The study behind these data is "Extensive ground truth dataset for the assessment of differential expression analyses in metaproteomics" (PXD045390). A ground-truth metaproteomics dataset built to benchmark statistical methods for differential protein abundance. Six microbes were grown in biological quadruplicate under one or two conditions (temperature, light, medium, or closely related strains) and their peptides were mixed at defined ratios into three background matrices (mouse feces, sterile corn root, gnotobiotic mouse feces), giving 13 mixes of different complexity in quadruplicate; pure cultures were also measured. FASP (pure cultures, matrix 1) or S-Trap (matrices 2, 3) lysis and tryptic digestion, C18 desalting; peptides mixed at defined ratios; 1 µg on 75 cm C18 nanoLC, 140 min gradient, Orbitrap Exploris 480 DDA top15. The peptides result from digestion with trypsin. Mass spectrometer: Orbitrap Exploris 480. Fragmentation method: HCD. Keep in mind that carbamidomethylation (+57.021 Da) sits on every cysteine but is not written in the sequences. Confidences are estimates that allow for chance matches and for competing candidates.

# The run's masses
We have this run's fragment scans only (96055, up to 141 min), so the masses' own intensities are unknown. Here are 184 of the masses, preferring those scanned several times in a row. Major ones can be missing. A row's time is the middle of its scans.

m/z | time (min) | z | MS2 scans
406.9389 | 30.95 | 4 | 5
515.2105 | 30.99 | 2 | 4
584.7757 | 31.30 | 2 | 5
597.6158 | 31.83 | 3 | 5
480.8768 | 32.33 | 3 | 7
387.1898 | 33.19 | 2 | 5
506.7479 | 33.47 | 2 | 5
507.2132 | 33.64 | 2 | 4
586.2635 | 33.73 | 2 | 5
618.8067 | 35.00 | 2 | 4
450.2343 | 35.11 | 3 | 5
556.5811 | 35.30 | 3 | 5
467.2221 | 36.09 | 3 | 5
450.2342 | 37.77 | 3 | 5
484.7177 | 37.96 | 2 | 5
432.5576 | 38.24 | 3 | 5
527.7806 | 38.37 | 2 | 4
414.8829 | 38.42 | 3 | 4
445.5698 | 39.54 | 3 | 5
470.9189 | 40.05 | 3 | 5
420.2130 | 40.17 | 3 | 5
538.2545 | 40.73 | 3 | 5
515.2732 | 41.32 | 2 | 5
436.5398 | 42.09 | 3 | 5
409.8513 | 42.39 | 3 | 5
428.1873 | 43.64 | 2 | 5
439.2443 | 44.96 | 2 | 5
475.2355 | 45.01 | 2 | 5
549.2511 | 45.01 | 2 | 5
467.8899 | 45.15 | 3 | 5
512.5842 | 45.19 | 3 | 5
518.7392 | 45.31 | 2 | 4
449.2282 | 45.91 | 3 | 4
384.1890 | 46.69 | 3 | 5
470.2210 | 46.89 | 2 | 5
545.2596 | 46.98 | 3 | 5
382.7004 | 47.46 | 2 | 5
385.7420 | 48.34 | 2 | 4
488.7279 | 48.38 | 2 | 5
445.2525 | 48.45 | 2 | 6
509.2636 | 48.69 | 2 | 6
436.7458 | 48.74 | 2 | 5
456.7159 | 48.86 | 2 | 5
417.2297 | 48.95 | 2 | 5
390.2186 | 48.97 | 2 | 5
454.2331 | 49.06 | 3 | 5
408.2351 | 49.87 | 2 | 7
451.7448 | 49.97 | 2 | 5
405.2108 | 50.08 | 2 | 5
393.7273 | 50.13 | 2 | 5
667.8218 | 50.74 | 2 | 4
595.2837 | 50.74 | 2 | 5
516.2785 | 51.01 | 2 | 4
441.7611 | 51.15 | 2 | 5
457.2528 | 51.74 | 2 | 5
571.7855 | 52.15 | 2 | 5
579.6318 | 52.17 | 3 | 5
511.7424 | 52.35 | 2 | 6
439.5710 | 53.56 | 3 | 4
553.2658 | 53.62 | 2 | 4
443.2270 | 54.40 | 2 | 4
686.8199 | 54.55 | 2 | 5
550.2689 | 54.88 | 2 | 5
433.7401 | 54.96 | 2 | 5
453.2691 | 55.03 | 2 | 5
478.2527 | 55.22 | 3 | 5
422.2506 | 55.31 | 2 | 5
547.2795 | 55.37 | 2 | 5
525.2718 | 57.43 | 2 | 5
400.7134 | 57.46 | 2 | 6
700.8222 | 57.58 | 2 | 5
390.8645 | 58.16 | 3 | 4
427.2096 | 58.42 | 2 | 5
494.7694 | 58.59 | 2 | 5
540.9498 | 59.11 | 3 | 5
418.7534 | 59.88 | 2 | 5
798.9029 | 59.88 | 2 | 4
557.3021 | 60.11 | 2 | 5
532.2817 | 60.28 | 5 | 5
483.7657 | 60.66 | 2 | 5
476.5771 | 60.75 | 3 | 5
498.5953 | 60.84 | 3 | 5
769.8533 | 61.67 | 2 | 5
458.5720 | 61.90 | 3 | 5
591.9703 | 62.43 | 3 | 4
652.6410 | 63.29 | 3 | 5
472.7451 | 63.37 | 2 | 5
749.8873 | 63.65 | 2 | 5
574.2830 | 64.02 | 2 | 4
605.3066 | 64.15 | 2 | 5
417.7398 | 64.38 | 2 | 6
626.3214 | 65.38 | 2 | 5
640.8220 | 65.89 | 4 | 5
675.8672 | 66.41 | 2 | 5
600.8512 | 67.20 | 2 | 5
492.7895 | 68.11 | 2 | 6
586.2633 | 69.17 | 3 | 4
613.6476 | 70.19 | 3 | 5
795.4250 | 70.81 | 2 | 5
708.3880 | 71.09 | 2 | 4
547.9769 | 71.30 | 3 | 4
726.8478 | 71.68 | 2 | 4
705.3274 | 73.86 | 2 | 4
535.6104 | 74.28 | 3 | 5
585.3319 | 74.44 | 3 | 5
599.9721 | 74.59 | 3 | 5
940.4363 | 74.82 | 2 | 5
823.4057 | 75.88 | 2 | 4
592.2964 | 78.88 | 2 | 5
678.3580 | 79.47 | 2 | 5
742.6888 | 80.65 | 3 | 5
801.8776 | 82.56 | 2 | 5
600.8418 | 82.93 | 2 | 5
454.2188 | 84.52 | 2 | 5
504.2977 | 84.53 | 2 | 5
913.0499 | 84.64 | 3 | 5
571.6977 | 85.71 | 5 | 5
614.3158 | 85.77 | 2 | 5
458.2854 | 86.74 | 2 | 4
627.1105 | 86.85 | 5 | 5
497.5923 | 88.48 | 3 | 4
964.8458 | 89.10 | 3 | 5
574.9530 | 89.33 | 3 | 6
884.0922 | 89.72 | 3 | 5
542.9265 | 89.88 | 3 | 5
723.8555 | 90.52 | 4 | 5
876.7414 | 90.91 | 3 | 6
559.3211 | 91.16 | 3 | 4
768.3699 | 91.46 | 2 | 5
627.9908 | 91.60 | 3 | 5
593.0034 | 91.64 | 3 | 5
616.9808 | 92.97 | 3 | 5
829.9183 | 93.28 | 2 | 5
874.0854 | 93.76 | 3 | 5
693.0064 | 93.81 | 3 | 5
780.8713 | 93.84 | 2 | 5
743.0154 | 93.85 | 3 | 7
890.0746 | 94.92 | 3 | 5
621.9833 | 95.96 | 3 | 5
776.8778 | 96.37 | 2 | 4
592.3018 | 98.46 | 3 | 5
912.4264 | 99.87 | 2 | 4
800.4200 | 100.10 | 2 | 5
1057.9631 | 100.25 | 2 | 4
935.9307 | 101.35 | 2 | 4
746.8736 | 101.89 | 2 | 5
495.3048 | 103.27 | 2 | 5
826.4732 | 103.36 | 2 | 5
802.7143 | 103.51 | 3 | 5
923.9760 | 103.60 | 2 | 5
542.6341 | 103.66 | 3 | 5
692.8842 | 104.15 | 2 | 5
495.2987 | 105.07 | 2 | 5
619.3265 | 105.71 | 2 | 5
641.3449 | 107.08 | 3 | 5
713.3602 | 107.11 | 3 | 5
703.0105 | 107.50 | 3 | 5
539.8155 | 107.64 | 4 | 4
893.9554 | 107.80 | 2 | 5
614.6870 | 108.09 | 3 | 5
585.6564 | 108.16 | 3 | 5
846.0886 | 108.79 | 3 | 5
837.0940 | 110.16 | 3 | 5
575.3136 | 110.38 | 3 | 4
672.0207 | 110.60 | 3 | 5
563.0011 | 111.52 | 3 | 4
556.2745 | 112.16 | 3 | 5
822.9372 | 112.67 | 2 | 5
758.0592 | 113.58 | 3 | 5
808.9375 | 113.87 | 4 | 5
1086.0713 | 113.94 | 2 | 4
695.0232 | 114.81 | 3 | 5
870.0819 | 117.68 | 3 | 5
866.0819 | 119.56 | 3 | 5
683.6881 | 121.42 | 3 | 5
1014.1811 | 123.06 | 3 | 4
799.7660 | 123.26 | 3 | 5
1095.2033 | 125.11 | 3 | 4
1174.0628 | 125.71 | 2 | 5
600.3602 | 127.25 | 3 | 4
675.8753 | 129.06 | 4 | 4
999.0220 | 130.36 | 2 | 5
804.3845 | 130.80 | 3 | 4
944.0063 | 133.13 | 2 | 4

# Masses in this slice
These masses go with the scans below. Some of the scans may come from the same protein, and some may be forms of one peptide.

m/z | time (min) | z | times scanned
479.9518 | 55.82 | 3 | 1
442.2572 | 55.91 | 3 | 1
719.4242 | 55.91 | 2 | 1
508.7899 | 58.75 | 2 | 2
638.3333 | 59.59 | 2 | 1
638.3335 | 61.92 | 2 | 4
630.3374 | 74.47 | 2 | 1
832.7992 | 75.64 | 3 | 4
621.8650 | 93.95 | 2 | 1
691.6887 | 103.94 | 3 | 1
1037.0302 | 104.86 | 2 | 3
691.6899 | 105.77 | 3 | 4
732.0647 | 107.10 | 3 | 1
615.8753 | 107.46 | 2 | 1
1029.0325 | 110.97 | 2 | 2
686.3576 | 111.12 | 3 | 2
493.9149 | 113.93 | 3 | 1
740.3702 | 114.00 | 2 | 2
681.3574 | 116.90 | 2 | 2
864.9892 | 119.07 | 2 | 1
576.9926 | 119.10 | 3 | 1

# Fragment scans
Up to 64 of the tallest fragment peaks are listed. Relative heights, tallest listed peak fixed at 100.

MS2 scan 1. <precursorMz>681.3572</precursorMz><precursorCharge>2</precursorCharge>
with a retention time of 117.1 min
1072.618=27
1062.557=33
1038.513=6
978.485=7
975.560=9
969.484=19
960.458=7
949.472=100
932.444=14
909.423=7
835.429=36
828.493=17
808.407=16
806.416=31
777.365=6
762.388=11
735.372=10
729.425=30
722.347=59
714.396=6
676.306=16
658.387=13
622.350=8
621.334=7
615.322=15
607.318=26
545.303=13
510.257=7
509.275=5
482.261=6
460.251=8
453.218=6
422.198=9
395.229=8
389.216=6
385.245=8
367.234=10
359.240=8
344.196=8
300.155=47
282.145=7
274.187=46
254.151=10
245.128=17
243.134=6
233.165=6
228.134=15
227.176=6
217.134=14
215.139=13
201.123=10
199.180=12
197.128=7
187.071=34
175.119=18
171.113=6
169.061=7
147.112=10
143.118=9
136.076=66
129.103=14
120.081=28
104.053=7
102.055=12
Potential peptides:
  EGLINLDFADVR 0.99
Source protein: Cell division protein FtsZ (ftsZ, Q1ME42, Rhizobium johnstonii)
Interpreted peaks: a1 = 102.055; immonium F = 120.081; GL-28 internal = 143.118; b2-18 = 169.061; GL internal = 171.113; y1 = 175.119; b2 = 187.071; LI-28 internal = 199.180; LI internal = 227.176; IN internal = 228.134; y2 = 274.187; b3-18 = 282.145; b3 = 300.155; y3 = 389.216; b4-18 = 395.229; y4 = 460.251; b5-18 = 509.275; b5-17 = 510.257; y5 = 607.318; b6-18 = 622.350; y6 = 722.347; y7 = 835.429; y8-17 = 932.444; y8 = 949.472; y9 = 1062.557

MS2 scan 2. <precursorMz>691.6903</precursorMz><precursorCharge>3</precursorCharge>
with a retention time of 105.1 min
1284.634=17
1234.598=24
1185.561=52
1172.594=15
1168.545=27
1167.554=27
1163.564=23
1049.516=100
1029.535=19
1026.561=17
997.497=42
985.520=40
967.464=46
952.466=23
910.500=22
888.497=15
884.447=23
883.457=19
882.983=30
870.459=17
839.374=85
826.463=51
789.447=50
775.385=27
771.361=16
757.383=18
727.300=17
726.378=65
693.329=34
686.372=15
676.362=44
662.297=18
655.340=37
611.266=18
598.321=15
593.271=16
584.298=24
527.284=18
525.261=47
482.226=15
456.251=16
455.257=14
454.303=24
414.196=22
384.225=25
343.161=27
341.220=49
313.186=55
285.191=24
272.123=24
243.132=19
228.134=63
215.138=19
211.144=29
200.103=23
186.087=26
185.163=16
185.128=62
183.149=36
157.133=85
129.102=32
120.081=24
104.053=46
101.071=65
Potential peptides:
  ALQAAEAAIANPLLDETSM[Oxidation]K 0.99
Source protein: Cell division protein FtsZ (ftsZ, Q1ME42, Rhizobium johnstonii)
Interpreted peaks: immonium Q = 101.071; immonium M = 104.053; y1-18 = 129.102; a2 = 157.133; b2 = 185.128; AAE internal = 272.123; a3 = 285.191; b3 = 313.186; AAEA internal = 343.161; b4 = 384.225; b5 = 455.257; y4 = 482.226; y9^2 = 525.261; b6 = 584.298; y5 = 611.266; b7 = 655.340; y6-64 = 662.297; b8 = 726.378; y7-64 = 775.385; y7 = 839.374; b10 = 910.500; y8 = 952.466; y9-64 = 985.520; y9 = 1049.516; y10 = 1163.564; y11 = 1234.598

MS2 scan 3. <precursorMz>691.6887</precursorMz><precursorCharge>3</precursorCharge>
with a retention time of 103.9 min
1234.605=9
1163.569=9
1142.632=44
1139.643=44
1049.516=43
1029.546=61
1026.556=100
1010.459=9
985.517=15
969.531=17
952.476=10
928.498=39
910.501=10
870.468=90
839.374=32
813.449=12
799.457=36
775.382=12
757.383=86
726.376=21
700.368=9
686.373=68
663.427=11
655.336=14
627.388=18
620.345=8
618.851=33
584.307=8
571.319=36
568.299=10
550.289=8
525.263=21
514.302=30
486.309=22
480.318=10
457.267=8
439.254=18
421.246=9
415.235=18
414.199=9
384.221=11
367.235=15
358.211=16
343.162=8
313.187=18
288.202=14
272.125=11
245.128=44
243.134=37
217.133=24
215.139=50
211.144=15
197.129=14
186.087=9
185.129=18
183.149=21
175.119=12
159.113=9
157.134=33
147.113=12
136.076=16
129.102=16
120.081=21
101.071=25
The same precursor as scan 2. Shared peaks include scan 2's b8, b10, y7, y8, y9, y9^2, y10 and y11.
Potential peptides:
  ALQAAEAAIANPLLDETSM[Oxidation]K 0.99
Source protein: Cell division protein FtsZ (ftsZ, Q1ME42, Rhizobium johnstonii)
Interpreted peaks: immonium Q = 101.071; y1-18 = 129.102; y1 = 147.113; a2 = 157.134; b2 = 185.129; b3 = 313.187; b4 = 384.221; y9^2 = 525.263; b6 = 584.307; b7 = 655.336; b8 = 726.376; y7-64 = 775.382; y7 = 839.374; b10 = 910.501; y8 = 952.476; y9-64 = 985.517; y9 = 1049.516; y10 = 1163.569; y11 = 1234.605

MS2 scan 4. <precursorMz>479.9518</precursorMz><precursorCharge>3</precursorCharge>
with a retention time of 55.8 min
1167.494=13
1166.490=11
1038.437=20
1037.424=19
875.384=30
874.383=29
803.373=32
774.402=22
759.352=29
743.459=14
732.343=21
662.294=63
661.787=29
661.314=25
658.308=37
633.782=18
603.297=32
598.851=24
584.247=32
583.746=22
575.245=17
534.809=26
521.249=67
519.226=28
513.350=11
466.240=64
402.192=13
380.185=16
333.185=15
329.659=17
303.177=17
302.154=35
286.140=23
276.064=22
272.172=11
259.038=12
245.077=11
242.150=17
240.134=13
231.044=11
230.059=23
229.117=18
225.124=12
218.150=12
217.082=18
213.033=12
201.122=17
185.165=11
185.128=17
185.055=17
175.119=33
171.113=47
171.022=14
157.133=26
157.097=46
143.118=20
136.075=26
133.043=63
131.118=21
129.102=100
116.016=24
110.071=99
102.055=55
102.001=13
Potential peptides:
  LQKPDITELKPR 0.90
Source protein: Cell division protein FtsZ (ftsZ, Q1ME42, Rhizobium johnstonii)
Interpreted peaks: immonium E = 102.055; y1 = 175.119; b2-17 = 225.124; b2 = 242.150; y2 = 272.172; y4 = 513.350; y9^2 = 534.809; y10^2 = 598.851
Likely interfering peptide: IGVEYDTHGMTGR (3+), giving b2 = 171.113; y3 = 333.185; y5 = 521.249; y6 = 658.308; y7 = 759.352; y8 = 874.383; y10 = 1166.490

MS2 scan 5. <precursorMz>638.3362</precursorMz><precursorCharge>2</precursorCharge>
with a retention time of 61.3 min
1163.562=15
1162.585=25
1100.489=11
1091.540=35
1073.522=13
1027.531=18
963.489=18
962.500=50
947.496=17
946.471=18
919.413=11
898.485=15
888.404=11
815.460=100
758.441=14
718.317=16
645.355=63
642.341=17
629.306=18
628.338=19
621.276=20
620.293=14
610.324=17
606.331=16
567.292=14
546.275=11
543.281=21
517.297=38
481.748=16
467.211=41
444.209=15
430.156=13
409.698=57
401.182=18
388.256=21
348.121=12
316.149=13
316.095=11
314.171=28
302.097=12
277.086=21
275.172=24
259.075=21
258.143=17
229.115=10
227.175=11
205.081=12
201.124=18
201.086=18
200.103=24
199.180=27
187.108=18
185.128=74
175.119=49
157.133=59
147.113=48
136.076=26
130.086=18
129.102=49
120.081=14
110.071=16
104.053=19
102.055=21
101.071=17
Potential peptides:
  LAEM[Oxidation]GIQELQK 0.99
Source protein: Cell division protein FtsZ (ftsZ, Q1ME42, Rhizobium johnstonii)
Interpreted peaks: immonium Q = 101.071; immonium E = 102.055; immonium M = 104.053; y1-18 = 129.102; y1-17 = 130.086; y1 = 147.113; a2 = 157.133; b2 = 185.128; AE internal = 201.086; y2-17 = 258.143; EM[Oxidation]-18 internal = 259.075; y2 = 275.172; EM[Oxidation] internal = 277.086; b3 = 314.171; AEM[Oxidation] internal = 348.121; y3 = 388.256; y8^2 = 481.748; y4 = 517.297; y9^2 = 546.275; precursor-64^2 = 606.331; y5 = 645.355; y6 = 758.441; y7 = 815.460; b8 = 888.404; y8 = 962.500; y9-18 = 1073.522; y9 = 1091.540; y10 = 1162.585

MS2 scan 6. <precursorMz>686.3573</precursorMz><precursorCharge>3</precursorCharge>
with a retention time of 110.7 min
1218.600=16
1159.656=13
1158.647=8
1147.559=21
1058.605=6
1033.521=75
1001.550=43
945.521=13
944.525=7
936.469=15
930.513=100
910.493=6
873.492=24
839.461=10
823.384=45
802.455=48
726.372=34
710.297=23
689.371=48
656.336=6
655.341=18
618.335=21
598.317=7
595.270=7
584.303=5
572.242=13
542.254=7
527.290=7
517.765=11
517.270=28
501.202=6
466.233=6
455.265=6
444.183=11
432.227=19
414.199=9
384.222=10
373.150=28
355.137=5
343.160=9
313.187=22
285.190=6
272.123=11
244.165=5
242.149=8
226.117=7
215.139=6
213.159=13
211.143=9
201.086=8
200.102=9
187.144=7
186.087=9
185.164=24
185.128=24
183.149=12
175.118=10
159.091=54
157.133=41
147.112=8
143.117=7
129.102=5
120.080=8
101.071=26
Compared with scan 3, the neutral mass is about 15.99 Da lighter. The peaks in common include scan 3's b2, b3, b4, b6, b7, b8, b10 and y1. Shifted by that mass, divided by the ion's charge: scan 3's y7 to 823.384, y8 to 936.469, y9 to 1033.521, y9^2 to 517.270, y10 to 1147.559.
Potential peptides:
  ALQAAEAAIANPLLDETSMK 0.99
Source protein: Cell division protein FtsZ (ftsZ, Q1ME42, Rhizobium johnstonii)
Interpreted peaks: immonium Q = 101.071; y1-18 = 129.102; y1 = 147.112; a2 = 157.133; b2 = 185.128; AAE internal = 272.123; a3 = 285.190; b3 = 313.187; AAEA internal = 343.160; b4 = 384.222; b5 = 455.265; y4 = 466.233; y9^2 = 517.270; b6 = 584.303; y5 = 595.270; b7 = 655.341; y6 = 710.297; b8 = 726.372; y7 = 823.384; b9 = 839.461; b10 = 910.493; y8 = 936.469; y9 = 1033.521; y10 = 1147.559; y11 = 1218.600
Likely interfering peptide: ADWAGALATGWVR (2+), giving y1 = 175.118; b3 = 373.150; b4 = 444.183; b6 = 572.242; y5 = 618.335; y6 = 689.371; y7 = 802.455; y8 = 873.492; y9 = 930.513; y10 = 1001.550

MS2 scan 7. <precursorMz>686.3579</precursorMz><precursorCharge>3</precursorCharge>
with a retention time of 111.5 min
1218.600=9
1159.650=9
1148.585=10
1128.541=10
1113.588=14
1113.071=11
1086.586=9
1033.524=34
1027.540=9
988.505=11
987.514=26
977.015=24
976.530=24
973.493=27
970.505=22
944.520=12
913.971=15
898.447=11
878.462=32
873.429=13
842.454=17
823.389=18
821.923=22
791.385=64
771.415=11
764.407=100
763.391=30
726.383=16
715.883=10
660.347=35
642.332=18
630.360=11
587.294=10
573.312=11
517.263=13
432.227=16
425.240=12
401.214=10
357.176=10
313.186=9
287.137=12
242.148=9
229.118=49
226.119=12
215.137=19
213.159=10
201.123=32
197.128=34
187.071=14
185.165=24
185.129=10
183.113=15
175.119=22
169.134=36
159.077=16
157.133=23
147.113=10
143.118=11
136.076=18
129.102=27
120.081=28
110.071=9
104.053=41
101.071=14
The same precursor as scan 6. The peaks in common include that scan's b2, b3, b8, y1, y7, y9, y9^2 and y11.
Potential peptides:
  ALQAAEAAIANPLLDETSMK 0.90
Source protein: Cell division protein FtsZ (ftsZ, Q1ME42, Rhizobium johnstonii)
Interpreted peaks: immonium Q = 101.071; immonium M = 104.053; y1-18 = 129.102; y1 = 147.113; a2 = 157.133; b2 = 185.129; b3 = 313.186; y9^2 = 517.263; b8 = 726.383; y7 = 823.389; y9 = 1033.524; y11 = 1218.600
Likely interfering peptide: TANIMAALWPER (2+), giving y1 = 175.119; b3 = 287.137; y3 = 401.214; y4 = 587.294; y6 = 771.415; y7 = 842.454; y8 = 973.493

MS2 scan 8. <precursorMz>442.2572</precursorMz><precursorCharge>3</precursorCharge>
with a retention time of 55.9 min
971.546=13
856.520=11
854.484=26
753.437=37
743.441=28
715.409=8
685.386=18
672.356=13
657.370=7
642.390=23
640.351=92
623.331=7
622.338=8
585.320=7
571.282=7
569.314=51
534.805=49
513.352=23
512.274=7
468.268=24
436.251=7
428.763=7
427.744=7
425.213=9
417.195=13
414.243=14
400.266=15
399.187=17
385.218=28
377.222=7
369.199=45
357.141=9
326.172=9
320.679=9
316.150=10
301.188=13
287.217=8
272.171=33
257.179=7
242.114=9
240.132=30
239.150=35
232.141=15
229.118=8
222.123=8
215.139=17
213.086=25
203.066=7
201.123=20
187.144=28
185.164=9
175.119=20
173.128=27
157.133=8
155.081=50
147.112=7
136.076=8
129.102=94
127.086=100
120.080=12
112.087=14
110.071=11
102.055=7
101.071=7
Relative to scan 4, the neutral mass is about 113.08 Da lighter. The peaks in common include scan 4's y1, y2, y4 and y9^2.
Potential peptides:
  QKPDITELKPR 0.99
Source protein: Cell division protein FtsZ (ftsZ, Q1ME42, Rhizobium johnstonii)
Interpreted peaks: a1 = 101.071; immonium E = 102.055; immonium R-17 = 112.087; b2-18^2 = 120.080; y1 = 175.119; b2-18 = 239.150; b2-17 = 240.132; y4^2 = 257.179; y2 = 272.171; PDI internal = 326.172; y3 = 400.266; y7^2 = 428.763; precursor-18^3 = 436.251; y4 = 513.352; y9^2 = 534.805; y5 = 642.390; y6 = 743.441; y7 = 856.520; y8 = 971.546

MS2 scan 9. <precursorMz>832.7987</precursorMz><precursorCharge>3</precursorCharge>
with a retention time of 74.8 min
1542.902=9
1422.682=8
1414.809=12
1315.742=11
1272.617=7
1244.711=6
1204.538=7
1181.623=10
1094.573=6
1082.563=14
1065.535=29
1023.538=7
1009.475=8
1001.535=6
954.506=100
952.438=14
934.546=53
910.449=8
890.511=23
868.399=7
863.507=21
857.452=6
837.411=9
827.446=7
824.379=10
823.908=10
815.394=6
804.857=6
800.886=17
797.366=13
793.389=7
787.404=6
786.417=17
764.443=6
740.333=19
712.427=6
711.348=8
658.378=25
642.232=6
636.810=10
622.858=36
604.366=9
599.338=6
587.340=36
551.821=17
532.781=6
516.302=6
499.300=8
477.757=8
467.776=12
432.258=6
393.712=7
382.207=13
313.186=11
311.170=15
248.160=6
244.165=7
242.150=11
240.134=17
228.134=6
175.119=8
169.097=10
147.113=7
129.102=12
Potential peptides:
  PAIRPSAAVAPAAAAVQPAPVM[Oxidation]QAPK 0.99
Source protein: Cell division protein FtsZ (ftsZ, Q1ME42, Rhizobium johnstonii)
Interpreted peaks: y1-18 = 129.102; y1 = 147.113; b2 = 169.097; VQ internal = 228.134; APA internal = 240.134; AAV internal = 242.150; y2 = 244.165; APAA internal = 311.170; AAVA internal = 313.186; PAAAA internal = 382.207; y7^2 = 393.712; b9^2 = 432.258; b10^2 = 467.776; y9^2 = 477.757; b11^2 = 516.302; b12^2 = 551.821; b13^2 = 587.340; b14^2 = 622.858; b15^2 = 658.378; b8 = 764.443; y7 = 786.417; y8 = 857.452; b9 = 863.507; y9-64 = 890.511; b10 = 934.546; y9 = 954.506; y10-17 = 1065.535; y10 = 1082.563; y11 = 1181.623; b14 = 1244.711; b15 = 1315.742; b16 = 1414.809

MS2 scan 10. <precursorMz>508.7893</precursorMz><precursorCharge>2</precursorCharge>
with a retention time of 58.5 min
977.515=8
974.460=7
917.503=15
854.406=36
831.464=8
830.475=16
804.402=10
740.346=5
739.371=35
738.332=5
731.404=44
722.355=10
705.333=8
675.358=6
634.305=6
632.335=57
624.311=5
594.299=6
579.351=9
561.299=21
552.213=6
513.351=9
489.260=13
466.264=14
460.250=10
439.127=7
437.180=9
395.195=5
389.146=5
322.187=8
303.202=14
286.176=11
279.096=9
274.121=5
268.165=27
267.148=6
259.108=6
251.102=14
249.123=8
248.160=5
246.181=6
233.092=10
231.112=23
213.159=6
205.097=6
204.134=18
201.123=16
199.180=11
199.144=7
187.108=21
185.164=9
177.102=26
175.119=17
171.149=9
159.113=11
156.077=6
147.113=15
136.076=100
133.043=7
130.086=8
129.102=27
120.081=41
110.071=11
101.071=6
Potential peptides:
  VSVVATGIDR 0.99
Source protein: Cell division protein FtsZ (ftsZ, Q1ME42, Rhizobium johnstonii)
Interpreted peaks: a2 = 159.113; y1 = 175.119; b2 = 187.108; b3-18 = 268.165; b3 = 286.176; y4 = 460.250; y5 = 561.299; y6 = 632.335; y7 = 731.404; y8 = 830.475; y9 = 917.503
Likely interfering peptide: YDCLYVGK (2+), giving y1 = 147.113; y2 = 204.134; b2 = 279.096; y3 = 303.202; b3 = 439.127; y4 = 466.264; b4 = 552.213; y5 = 579.351; y7 = 854.406

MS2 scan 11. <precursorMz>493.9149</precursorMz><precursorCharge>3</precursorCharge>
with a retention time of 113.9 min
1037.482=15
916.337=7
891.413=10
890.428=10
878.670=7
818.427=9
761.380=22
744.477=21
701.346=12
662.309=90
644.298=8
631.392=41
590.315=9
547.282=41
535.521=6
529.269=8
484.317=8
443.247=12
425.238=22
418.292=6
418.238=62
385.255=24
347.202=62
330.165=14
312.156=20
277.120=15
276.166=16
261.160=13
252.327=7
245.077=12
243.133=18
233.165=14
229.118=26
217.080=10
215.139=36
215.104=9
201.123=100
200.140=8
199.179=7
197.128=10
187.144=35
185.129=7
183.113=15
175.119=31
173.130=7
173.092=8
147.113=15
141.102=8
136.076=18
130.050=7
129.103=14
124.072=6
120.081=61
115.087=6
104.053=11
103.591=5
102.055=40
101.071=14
Potential peptides:
  DLTLFEVDEAATR 0.99
Source protein: Cell division protein FtsZ (ftsZ, Q1ME42, Rhizobium johnstonii)
Interpreted peaks: immonium E = 102.055; immonium F = 120.081; AT internal = 173.092; y1 = 175.119; LT-28 internal = 187.144; LT-18 internal = 197.128; a2 = 201.123; VD internal = 215.104; LT internal = 215.139; DE-28 internal = 217.080; b2 = 229.118; LF-28 internal = 233.165; DE internal = 245.077; LF internal = 261.160; y2 = 276.166; FE internal = 277.120; b3-18 = 312.156; b3 = 330.165; y3 = 347.202; y4 = 418.238; b4-18 = 425.238; b4 = 443.247; y5-18 = 529.269; y5 = 547.282; b5 = 590.315; y6-18 = 644.298; y6 = 662.309; b6-18 = 701.346; y7 = 761.380; b7 = 818.427; y8 = 890.428; y9 = 1037.482

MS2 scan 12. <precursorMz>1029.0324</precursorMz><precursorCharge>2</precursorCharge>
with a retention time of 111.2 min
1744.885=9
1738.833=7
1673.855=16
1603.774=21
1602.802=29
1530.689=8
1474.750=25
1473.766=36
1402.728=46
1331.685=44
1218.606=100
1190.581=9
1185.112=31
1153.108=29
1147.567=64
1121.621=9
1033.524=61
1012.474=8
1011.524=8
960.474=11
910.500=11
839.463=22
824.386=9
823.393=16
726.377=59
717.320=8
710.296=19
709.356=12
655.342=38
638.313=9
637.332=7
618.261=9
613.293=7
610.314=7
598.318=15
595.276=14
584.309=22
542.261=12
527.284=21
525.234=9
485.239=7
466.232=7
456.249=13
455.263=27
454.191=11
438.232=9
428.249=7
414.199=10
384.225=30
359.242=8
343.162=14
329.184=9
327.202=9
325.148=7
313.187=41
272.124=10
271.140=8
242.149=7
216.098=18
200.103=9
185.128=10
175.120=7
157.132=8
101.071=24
Same neutral mass as scan 6, at another charge and at about the same time. Recurring here: scan 6's b10, y4, y5, y6, y7, y9, y10 and y11.
Potential peptides:
  ALQAAEAAIANPLLDETSMK 0.99
Source protein: Cell division protein FtsZ (ftsZ, Q1ME42, Rhizobium johnstonii)
Interpreted peaks: immonium Q = 101.071; a2 = 157.132; b2 = 185.128; QA internal = 200.103; LQ internal = 242.149; QAA internal = 271.140; AAE internal = 272.124; b3 = 313.187; AAIA internal = 327.202; AAEA internal = 343.162; b4 = 384.225; b5-17 = 438.232; b5 = 455.263; y4 = 466.232; b6 = 584.309; y5 = 595.276; b7-18 = 637.332; b7-17 = 638.313; b7 = 655.342; b8-17 = 709.356; y6 = 710.296; b8 = 726.377; y7 = 823.393; b9 = 839.463; b10 = 910.500; y9 = 1033.524; y10 = 1147.567; y11 = 1218.606; y12 = 1331.685; y13 = 1402.728; y14 = 1473.766; y15 = 1602.802; y16 = 1673.855; y17 = 1744.885

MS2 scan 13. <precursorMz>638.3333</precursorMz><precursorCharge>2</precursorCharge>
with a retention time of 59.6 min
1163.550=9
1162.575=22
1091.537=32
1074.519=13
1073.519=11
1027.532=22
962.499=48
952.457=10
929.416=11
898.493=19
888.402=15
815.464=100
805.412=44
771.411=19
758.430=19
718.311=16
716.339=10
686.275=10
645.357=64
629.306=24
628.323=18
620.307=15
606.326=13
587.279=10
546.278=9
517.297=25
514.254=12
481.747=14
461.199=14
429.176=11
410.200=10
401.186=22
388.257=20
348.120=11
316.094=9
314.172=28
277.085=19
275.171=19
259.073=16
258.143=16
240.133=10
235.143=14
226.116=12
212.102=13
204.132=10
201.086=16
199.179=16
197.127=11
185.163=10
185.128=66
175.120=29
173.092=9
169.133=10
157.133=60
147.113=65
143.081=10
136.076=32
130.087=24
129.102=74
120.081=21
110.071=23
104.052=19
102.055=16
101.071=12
The same precursor as scan 5, but 2 min earlier. Shared peaks include scan 5's y5, y6, y7, y8, y8^2, y9, y9^2 and y10.
Potential peptides:
  LAEM[Oxidation]GIQELQK 0.99
Source protein: Cell division protein FtsZ (ftsZ, Q1ME42, Rhizobium johnstonii)
Interpreted peaks: immonium Q = 101.071; immonium E = 102.055; immonium M = 104.052; y1-18 = 129.102; y1-17 = 130.087; y1 = 147.113; a2 = 157.133; AE-28 internal = 173.092; b2 = 185.128; AE internal = 201.086; y2-17 = 258.143; EM[Oxidation]-18 internal = 259.073; y2 = 275.171; EM[Oxidation] internal = 277.085; b3 = 314.172; AEM[Oxidation] internal = 348.120; y3 = 388.257; b4 = 461.199; y8^2 = 481.747; y4 = 517.297; y9^2 = 546.278; y5-17 = 628.323; y5 = 645.357; y6 = 758.430; y7 = 815.464; b8 = 888.402; y8-64 = 898.493; y8 = 962.499; y9-18 = 1073.519; y9-17 = 1074.519; y9 = 1091.537; y10 = 1162.575

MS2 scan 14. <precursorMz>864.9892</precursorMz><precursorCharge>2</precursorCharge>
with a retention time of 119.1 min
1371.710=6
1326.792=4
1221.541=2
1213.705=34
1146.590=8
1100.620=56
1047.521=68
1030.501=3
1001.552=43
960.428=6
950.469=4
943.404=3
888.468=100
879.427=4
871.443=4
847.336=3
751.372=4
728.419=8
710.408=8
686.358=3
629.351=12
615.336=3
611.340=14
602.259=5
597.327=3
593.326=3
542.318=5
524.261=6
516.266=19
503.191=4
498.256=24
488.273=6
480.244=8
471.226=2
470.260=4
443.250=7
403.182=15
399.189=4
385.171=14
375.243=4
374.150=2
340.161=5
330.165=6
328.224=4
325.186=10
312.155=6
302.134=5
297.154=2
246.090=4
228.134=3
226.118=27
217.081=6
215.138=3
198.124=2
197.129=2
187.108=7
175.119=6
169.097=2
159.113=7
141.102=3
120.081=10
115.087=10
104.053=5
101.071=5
Potential peptides:
  SVDTLIVIPNQNLFR 0.99
Source protein: Cell division protein FtsZ (ftsZ, Q1ME42, Rhizobium johnstonii)
Interpreted peaks: immonium Q = 101.071; immonium F = 120.081; a2 = 159.113; b2-18 = 169.097; y1 = 175.119; b2 = 187.108; TL-18 internal = 197.129; TL internal = 215.138; DT internal = 217.081; NL internal = 228.134; b3 = 302.134; DTL-18 internal = 312.155; IPN internal = 325.186; TLI internal = 328.224; DTL internal = 330.165; PNQ internal = 340.161; b4-18 = 385.171; b4 = 403.182; DTLI internal = 443.250; a5 = 488.273; b5-18 = 498.256; b5 = 516.266; b6-18 = 611.340; b6 = 629.351; b7-18 = 710.408; b7 = 728.419; y7-17 = 871.443; y7 = 888.468; y8 = 1001.552; y9 = 1100.620; y10 = 1213.705; y11 = 1326.792
Likely interfering peptide: MNQEVMNLFNPQVPAQNFDSIR (3+), giving b2 = 246.090; b3 = 374.150; b4 = 503.191; b5 = 602.259; y6 = 751.372; y7 = 879.427; y8 = 950.469; b8 = 960.428; y9 = 1047.521; y10 = 1146.590; b10 = 1221.541

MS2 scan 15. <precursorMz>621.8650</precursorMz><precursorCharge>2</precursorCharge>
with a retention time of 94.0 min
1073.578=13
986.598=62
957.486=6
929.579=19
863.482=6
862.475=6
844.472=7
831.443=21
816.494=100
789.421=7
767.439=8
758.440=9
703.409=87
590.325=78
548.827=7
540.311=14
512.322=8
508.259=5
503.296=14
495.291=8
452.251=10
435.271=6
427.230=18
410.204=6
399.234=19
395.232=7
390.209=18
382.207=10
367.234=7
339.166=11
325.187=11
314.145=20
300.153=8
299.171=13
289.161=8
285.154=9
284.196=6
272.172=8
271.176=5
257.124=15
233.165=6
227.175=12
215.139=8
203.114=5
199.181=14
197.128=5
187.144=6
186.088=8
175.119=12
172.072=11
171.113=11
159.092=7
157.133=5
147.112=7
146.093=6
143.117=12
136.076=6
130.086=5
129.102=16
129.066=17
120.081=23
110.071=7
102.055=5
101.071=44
Potential peptides:
  GAQGLLISITGGR 0.99
Source protein: Cell division protein FtsZ (ftsZ, Q1ME42, Rhizobium johnstonii)
Interpreted peaks: a2 = 101.071; b2 = 129.066; GL-28 internal = 143.117; GL internal = 171.113; y1 = 175.119; QG internal = 186.088; IT-28 internal = 187.144; IT-18 internal = 197.128; LL-28 internal = 199.181; IT internal = 215.139; LL internal = 227.175; b3 = 257.124; GLL internal = 284.196; y3 = 289.161; QGL internal = 299.171; b4 = 314.145; y4 = 390.209; a5 = 399.234; b5-17 = 410.204; b5 = 427.230; y5 = 503.296; a6 = 512.322; b6 = 540.311; y11-18^2 = 548.827; y6 = 590.325; y7 = 703.409; y8 = 816.494; y9 = 929.579; y10 = 986.598

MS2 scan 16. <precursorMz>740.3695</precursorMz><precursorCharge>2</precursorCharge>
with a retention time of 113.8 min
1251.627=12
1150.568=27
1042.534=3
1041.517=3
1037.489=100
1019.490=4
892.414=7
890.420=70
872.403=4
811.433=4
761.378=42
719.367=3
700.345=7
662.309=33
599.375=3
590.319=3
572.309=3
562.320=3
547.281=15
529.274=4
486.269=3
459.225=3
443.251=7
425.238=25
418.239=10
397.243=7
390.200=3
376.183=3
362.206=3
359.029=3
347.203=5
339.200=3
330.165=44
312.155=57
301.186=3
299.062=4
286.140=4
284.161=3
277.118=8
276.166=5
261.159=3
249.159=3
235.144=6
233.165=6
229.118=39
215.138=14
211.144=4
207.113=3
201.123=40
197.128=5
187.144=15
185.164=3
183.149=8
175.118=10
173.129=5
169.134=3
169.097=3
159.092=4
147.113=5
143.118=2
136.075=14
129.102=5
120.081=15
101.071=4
Same neutral mass as scan 11, in a different charge state and at about the same time. Shared peaks include that scan's y2, y3, y4, y5, y6, y7, y8 and y9.
Potential peptides:
  DLTLFEVDEAATR 0.99
Source protein: Cell division protein FtsZ (ftsZ, Q1ME42, Rhizobium johnstonii)
Interpreted peaks: immonium F = 120.081; y1 = 175.118; LT-28 internal = 187.144; LT-18 internal = 197.128; a2 = 201.123; LT internal = 215.138; b2 = 229.118; LF-28 internal = 233.165; LF internal = 261.159; y2 = 276.166; FE internal = 277.118; b3-18 = 312.155; b3 = 330.165; y3 = 347.203; TLF internal = 362.206; LFE internal = 390.200; y4 = 418.239; b4-18 = 425.238; b4 = 443.251; y5-18 = 529.274; y5 = 547.281; a5 = 562.320; b5-18 = 572.309; b5 = 590.319; y6 = 662.309; b6 = 719.367; y7 = 761.378; y8-18 = 872.403; y8 = 890.420; y9 = 1037.489; y10 = 1150.568; y11 = 1251.627

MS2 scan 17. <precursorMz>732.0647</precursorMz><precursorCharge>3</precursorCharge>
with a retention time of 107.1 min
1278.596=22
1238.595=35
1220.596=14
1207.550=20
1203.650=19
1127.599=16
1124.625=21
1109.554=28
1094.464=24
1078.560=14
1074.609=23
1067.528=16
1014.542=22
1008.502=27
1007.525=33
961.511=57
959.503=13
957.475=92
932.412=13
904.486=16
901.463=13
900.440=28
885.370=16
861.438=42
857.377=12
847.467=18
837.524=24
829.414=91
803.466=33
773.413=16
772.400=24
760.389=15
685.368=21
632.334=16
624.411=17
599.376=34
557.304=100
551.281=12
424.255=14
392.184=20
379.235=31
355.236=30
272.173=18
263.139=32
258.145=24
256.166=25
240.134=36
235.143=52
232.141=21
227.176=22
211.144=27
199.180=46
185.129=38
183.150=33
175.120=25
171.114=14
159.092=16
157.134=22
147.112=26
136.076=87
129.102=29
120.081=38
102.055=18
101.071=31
Potential peptides:
  IIQLGVNVTEGLGAGSQPEVGR 0.99
Source protein: Cell division protein FtsZ (ftsZ, Q1ME42, Rhizobium johnstonii)
Interpreted peaks: immonium Q = 101.071; immonium E = 102.055; y1 = 175.120; a2 = 199.180; b2 = 227.176; y2 = 232.141; b3 = 355.236; y5 = 557.304; b6 = 624.411; y6 = 685.368; y7 = 772.400; y8 = 829.414; b8 = 837.524; y9 = 900.440; y10 = 957.475; y12-18 = 1109.554; b11 = 1124.625; y12 = 1127.599; y13-18 = 1238.595
Likely interfering peptide: YVEGGSYEYAAGM[Oxidation]GFPELIK (3+), giving y1 = 147.112; b2 = 263.139; b3 = 392.184; y5 = 599.376; y7 = 803.466; b8 = 885.370; y9 = 1007.525; y10 = 1078.560

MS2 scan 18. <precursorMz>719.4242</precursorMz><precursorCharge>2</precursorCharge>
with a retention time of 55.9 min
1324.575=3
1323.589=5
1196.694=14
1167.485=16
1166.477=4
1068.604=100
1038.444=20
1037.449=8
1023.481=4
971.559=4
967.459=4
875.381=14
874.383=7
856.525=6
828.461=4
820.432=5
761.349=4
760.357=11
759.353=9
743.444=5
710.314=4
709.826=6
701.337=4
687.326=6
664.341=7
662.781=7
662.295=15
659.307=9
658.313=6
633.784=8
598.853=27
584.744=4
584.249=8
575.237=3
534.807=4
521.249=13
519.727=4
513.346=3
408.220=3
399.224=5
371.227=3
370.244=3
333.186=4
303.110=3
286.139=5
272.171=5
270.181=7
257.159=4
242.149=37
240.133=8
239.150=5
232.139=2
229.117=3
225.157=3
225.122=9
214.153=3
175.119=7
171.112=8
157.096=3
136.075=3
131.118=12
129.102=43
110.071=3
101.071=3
The same neutral mass as scan 4, at another charge and at about the same time. Shared peaks include scan 4's b2, y1, y2, y4, y9^2 and y10^2.
Potential peptides:
  LQKPDITELKPR 0.99
Source protein: Cell division protein FtsZ (ftsZ, Q1ME42, Rhizobium johnstonii)
Interpreted peaks: immonium Q = 101.071; y1 = 175.119; a2 = 214.153; b2-17 = 225.122; b2 = 242.149; y2 = 272.171; b3 = 370.244; ELK internal = 371.227; y4 = 513.346; y9^2 = 534.807; y10^2 = 598.853; y6 = 743.444; y7 = 856.525; y8 = 971.559; y9 = 1068.604; y10 = 1196.694
Likely interfering peptide: IGVEYDTHGMTGR (2+), giving b2 = 171.112; y2 = 232.139; b3 = 270.181; y3 = 333.186; b4 = 399.224; y5 = 521.249; y6 = 658.313; y7 = 759.353; y8 = 874.383; y9 = 1037.449

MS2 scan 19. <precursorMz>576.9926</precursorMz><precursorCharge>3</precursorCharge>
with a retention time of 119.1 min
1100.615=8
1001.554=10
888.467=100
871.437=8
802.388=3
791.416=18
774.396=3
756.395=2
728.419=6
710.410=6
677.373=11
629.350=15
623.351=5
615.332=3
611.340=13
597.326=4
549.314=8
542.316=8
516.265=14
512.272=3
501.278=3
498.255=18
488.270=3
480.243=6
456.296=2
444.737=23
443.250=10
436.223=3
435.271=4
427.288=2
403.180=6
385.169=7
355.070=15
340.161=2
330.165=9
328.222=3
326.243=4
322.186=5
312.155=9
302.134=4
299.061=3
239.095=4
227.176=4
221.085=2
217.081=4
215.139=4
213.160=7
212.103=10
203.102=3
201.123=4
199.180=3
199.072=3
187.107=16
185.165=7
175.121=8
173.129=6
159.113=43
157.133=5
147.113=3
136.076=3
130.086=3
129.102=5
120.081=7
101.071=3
Same neutral mass as scan 14, in a different charge state and at about the same time. Shared peaks include that scan's b4, b5, b6, b7, y1, y7, y8 and y9.
Potential peptides:
  SVDTLIVIPNQNLFR 0.99
Source protein: Cell division protein FtsZ (ftsZ, Q1ME42, Rhizobium johnstonii)
Interpreted peaks: immonium Q = 101.071; immonium F = 120.081; a2 = 159.113; y1 = 175.121; IV-28 internal = 185.165; b2 = 187.107; DT-18 internal = 199.072; LI-28 internal = 199.180; PN internal = 212.103; IV internal = 213.160; TL internal = 215.139; DT internal = 217.081; LI internal = 227.176; b3 = 302.134; DTL-18 internal = 312.155; y2 = 322.186; LIV internal = 326.243; TLI internal = 328.222; DTL internal = 330.165; PNQ internal = 340.161; b4-18 = 385.169; b4 = 403.180; TLIV internal = 427.288; y3 = 435.271; y7-17^2 = 436.223; DTLI internal = 443.250; y7^2 = 444.737; a5 = 488.270; b5-18 = 498.255; y8^2 = 501.278; b5 = 516.265; y4 = 549.314; b6-18 = 611.340; b6 = 629.350; y5 = 677.373; b7-18 = 710.410; b7 = 728.419; y6-17 = 774.396; y6 = 791.416; y7-17 = 871.437; y7 = 888.467; y8 = 1001.554; y9 = 1100.615

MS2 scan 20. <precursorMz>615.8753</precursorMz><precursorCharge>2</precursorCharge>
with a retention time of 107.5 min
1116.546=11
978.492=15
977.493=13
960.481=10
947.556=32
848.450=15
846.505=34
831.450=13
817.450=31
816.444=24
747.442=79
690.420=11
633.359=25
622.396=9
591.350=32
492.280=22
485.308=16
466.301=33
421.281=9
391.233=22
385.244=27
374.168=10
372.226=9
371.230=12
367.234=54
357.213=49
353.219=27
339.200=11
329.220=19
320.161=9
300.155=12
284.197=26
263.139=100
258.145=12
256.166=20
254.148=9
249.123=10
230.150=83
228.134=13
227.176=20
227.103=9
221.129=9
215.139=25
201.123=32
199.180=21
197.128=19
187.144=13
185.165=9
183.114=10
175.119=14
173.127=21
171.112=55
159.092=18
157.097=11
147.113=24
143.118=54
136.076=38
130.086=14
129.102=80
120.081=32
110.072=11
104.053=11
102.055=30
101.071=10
Potential peptides:
  GILTVGVVTKPF 0.99
Source protein: Cell division protein FtsZ (ftsZ, Q1ME42, Rhizobium johnstonii)
Interpreted peaks: immonium F = 120.081; a2 = 143.118; b2 = 171.112; VGV internal = 256.166; TVG internal = 258.145; y2 = 263.139; b3 = 284.197; VTK internal = 329.220; TVGV internal = 357.213; b4-18 = 367.234; LTVG internal = 371.230; b4 = 385.244; y3 = 391.233; b5-18 = 466.301; y4 = 492.280; y5 = 591.350; b7-18 = 622.396; y6 = 690.420; y7 = 747.442; y8 = 846.505; y9 = 947.556

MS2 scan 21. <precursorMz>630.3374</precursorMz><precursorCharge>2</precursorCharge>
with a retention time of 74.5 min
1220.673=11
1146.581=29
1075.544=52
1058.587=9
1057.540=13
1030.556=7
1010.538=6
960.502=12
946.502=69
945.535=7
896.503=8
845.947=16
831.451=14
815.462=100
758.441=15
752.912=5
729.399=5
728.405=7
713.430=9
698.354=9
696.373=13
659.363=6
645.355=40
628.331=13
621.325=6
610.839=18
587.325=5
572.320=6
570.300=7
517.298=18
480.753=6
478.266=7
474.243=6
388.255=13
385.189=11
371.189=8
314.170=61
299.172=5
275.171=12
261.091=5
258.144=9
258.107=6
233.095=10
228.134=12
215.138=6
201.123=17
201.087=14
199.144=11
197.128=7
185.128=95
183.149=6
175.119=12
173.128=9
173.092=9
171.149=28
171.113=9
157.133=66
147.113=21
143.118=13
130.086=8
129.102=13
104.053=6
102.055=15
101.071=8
Compared with scan 13, this peptide measures about 15.99 Da lighter. Shared peaks include scan 13's b3, y1, y2, y3, y4, y5, y6 and y7. Moved by the same mass: scan 13's y8 to 946.502, y9 to 1075.544, y10 to 1146.581.
Potential peptides:
  LAEMGIQELQK 0.99
Source protein: Cell division protein FtsZ (ftsZ, Q1ME42, Rhizobium johnstonii)
Interpreted peaks: immonium Q = 101.071; immonium E = 102.055; immonium M = 104.053; y1-18 = 129.102; y1-17 = 130.086; GI-28 internal = 143.118; y1 = 147.113; a2 = 157.133; GI internal = 171.113; AE-28 internal = 173.092; b2 = 185.128; AE internal = 201.087; EM-28 internal = 233.095; QE internal = 258.107; y2-17 = 258.144; EM internal = 261.091; y2 = 275.171; GIQ internal = 299.172; b3 = 314.170; y3 = 388.255; y4 = 517.298; precursor-18^2 = 621.325; y5-17 = 628.331; y5 = 645.355; y6 = 758.441; y7 = 815.462; y8 = 946.502; y9-18 = 1057.540; y9 = 1075.544; y10 = 1146.581

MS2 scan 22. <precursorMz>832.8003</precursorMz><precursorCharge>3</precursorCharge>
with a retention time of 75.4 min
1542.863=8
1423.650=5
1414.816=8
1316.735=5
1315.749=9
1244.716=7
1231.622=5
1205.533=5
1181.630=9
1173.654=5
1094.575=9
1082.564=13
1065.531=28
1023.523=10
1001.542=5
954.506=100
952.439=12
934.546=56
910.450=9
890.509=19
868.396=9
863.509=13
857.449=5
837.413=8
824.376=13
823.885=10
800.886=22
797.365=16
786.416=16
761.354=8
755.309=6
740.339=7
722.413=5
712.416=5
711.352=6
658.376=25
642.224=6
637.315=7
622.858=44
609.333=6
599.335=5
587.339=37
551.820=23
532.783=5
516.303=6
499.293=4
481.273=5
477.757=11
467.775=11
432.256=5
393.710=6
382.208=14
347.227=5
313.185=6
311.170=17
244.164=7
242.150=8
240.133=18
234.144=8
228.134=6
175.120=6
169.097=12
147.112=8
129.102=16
Same precursor as scan 9. Recurring here: that scan's y2, y7, y7^2, y8, y9, y9^2, y10 and y11.
Potential peptides:
  PAIRPSAAVAPAAAAVQPAPVM[Oxidation]QAPK 0.99
Source protein: Cell division protein FtsZ (ftsZ, Q1ME42, Rhizobium johnstonii)
Interpreted peaks: y1-18 = 129.102; y1 = 147.112; b2 = 169.097; VQ internal = 228.134; APA internal = 240.133; AAV internal = 242.150; y2 = 244.164; APAA internal = 311.170; AAVA internal = 313.185; PAAAA internal = 382.208; y7^2 = 393.710; b9^2 = 432.256; b10^2 = 467.775; y9^2 = 477.757; PAAAAV internal = 481.273; b11^2 = 516.303; b12^2 = 551.820; b13^2 = 587.339; b14^2 = 622.858; b15^2 = 658.376; y7-64 = 722.413; y7 = 786.416; y8 = 857.449; b9 = 863.509; y9-64 = 890.509; b10 = 934.546; y9 = 954.506; y10-17 = 1065.531; y10 = 1082.564; y11 = 1181.630; b14 = 1244.716; b15 = 1315.749; b16 = 1414.816; b17 = 1542.863

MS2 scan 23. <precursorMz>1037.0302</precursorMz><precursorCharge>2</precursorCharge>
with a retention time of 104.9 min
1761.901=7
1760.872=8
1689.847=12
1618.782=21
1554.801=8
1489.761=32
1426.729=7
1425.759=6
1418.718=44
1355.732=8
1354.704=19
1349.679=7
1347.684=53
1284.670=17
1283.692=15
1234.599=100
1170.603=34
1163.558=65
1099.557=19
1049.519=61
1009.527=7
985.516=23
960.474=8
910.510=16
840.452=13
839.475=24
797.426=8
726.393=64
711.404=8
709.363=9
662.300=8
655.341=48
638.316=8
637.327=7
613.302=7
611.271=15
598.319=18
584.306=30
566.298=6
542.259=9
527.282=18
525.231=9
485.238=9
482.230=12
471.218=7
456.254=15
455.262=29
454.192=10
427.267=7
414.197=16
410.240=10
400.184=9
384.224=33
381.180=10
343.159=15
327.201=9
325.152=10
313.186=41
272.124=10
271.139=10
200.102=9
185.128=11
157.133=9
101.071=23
Same neutral mass as scan 3, in a different charge state. The peaks in common include that scan's b3, b4, b6, b7, b10, y9, y10 and y11.
Potential peptides:
  ALQAAEAAIANPLLDETSM[Oxidation]K 0.99
Source protein: Cell division protein FtsZ (ftsZ, Q1ME42, Rhizobium johnstonii)
Interpreted peaks: immonium Q = 101.071; a2 = 157.133; b2 = 185.128; QA internal = 200.102; QAA internal = 271.139; AAE internal = 272.124; b3 = 313.186; AAIA internal = 327.201; AAEA internal = 343.159; y3 = 381.180; b4 = 384.224; QAAE internal = 400.184; a5 = 427.267; b5 = 455.262; y4 = 482.230; b6-18 = 566.298; b6 = 584.306; y5 = 611.271; b7-18 = 637.327; b7-17 = 638.316; b7 = 655.341; y6-64 = 662.300; b10 = 910.510; y9-64 = 985.516; y9 = 1049.519; y10-64 = 1099.557; y10 = 1163.558; y11-64 = 1170.603; y11 = 1234.599; y12-64 = 1283.692; y12 = 1347.684; y13 = 1418.718; y14-64 = 1425.759; y14 = 1489.761; y15-64 = 1554.801; y15 = 1618.782; y16 = 1689.847; y17 = 1760.872; b18-18 = 1761.901

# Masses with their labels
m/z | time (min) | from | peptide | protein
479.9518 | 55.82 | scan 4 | LQKPDITELKPR | ftsZ
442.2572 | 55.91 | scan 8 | QKPDITELKPR | ftsZ
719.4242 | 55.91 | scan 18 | LQKPDITELKPR | ftsZ
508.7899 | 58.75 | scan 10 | VSVVATGIDR | ftsZ
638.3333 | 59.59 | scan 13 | LAEM[Oxidation]GIQELQK | ftsZ
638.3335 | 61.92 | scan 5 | LAEM[Oxidation]GIQELQK | ftsZ
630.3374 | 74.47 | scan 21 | LAEMGIQELQK | ftsZ
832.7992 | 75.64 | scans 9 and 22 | PAIRPSAAVAPAAAAVQPAPVM[Oxidation]QAPK | ftsZ
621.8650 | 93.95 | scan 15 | GAQGLLISITGGR | ftsZ
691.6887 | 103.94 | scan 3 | ALQAAEAAIANPLLDETSM[Oxidation]K | ftsZ
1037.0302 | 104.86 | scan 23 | ALQAAEAAIANPLLDETSM[Oxidation]K | ftsZ
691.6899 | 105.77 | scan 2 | ALQAAEAAIANPLLDETSM[Oxidation]K | ftsZ
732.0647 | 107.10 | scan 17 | IIQLGVNVTEGLGAGSQPEVGR | ftsZ
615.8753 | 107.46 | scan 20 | GILTVGVVTKPF | ftsZ
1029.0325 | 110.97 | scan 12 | ALQAAEAAIANPLLDETSMK | ftsZ
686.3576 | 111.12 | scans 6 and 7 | ALQAAEAAIANPLLDETSMK | ftsZ
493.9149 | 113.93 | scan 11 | DLTLFEVDEAATR | ftsZ
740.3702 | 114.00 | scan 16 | DLTLFEVDEAATR | ftsZ
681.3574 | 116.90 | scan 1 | EGLINLDFADVR | ftsZ
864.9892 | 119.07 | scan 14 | SVDTLIVIPNQNLFR | ftsZ
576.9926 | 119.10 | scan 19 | SVDTLIVIPNQNLFR | ftsZ

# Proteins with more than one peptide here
- Scans 1, 2, 3, 4, 5, 6, 7, 8, 9, 10, 11, 12, 13, 14, 15, 16, 17, 18, 19, 20, 21, 22 and 23: 12 peptides of Cell division protein FtsZ (ftsZ, Q1ME42, Rhizobium johnstonii). These scans cover residues 5-16, 61-82, 128-139, 149-174, 207-218, 240-285, 312-321 and 337-362 of its 572 residues.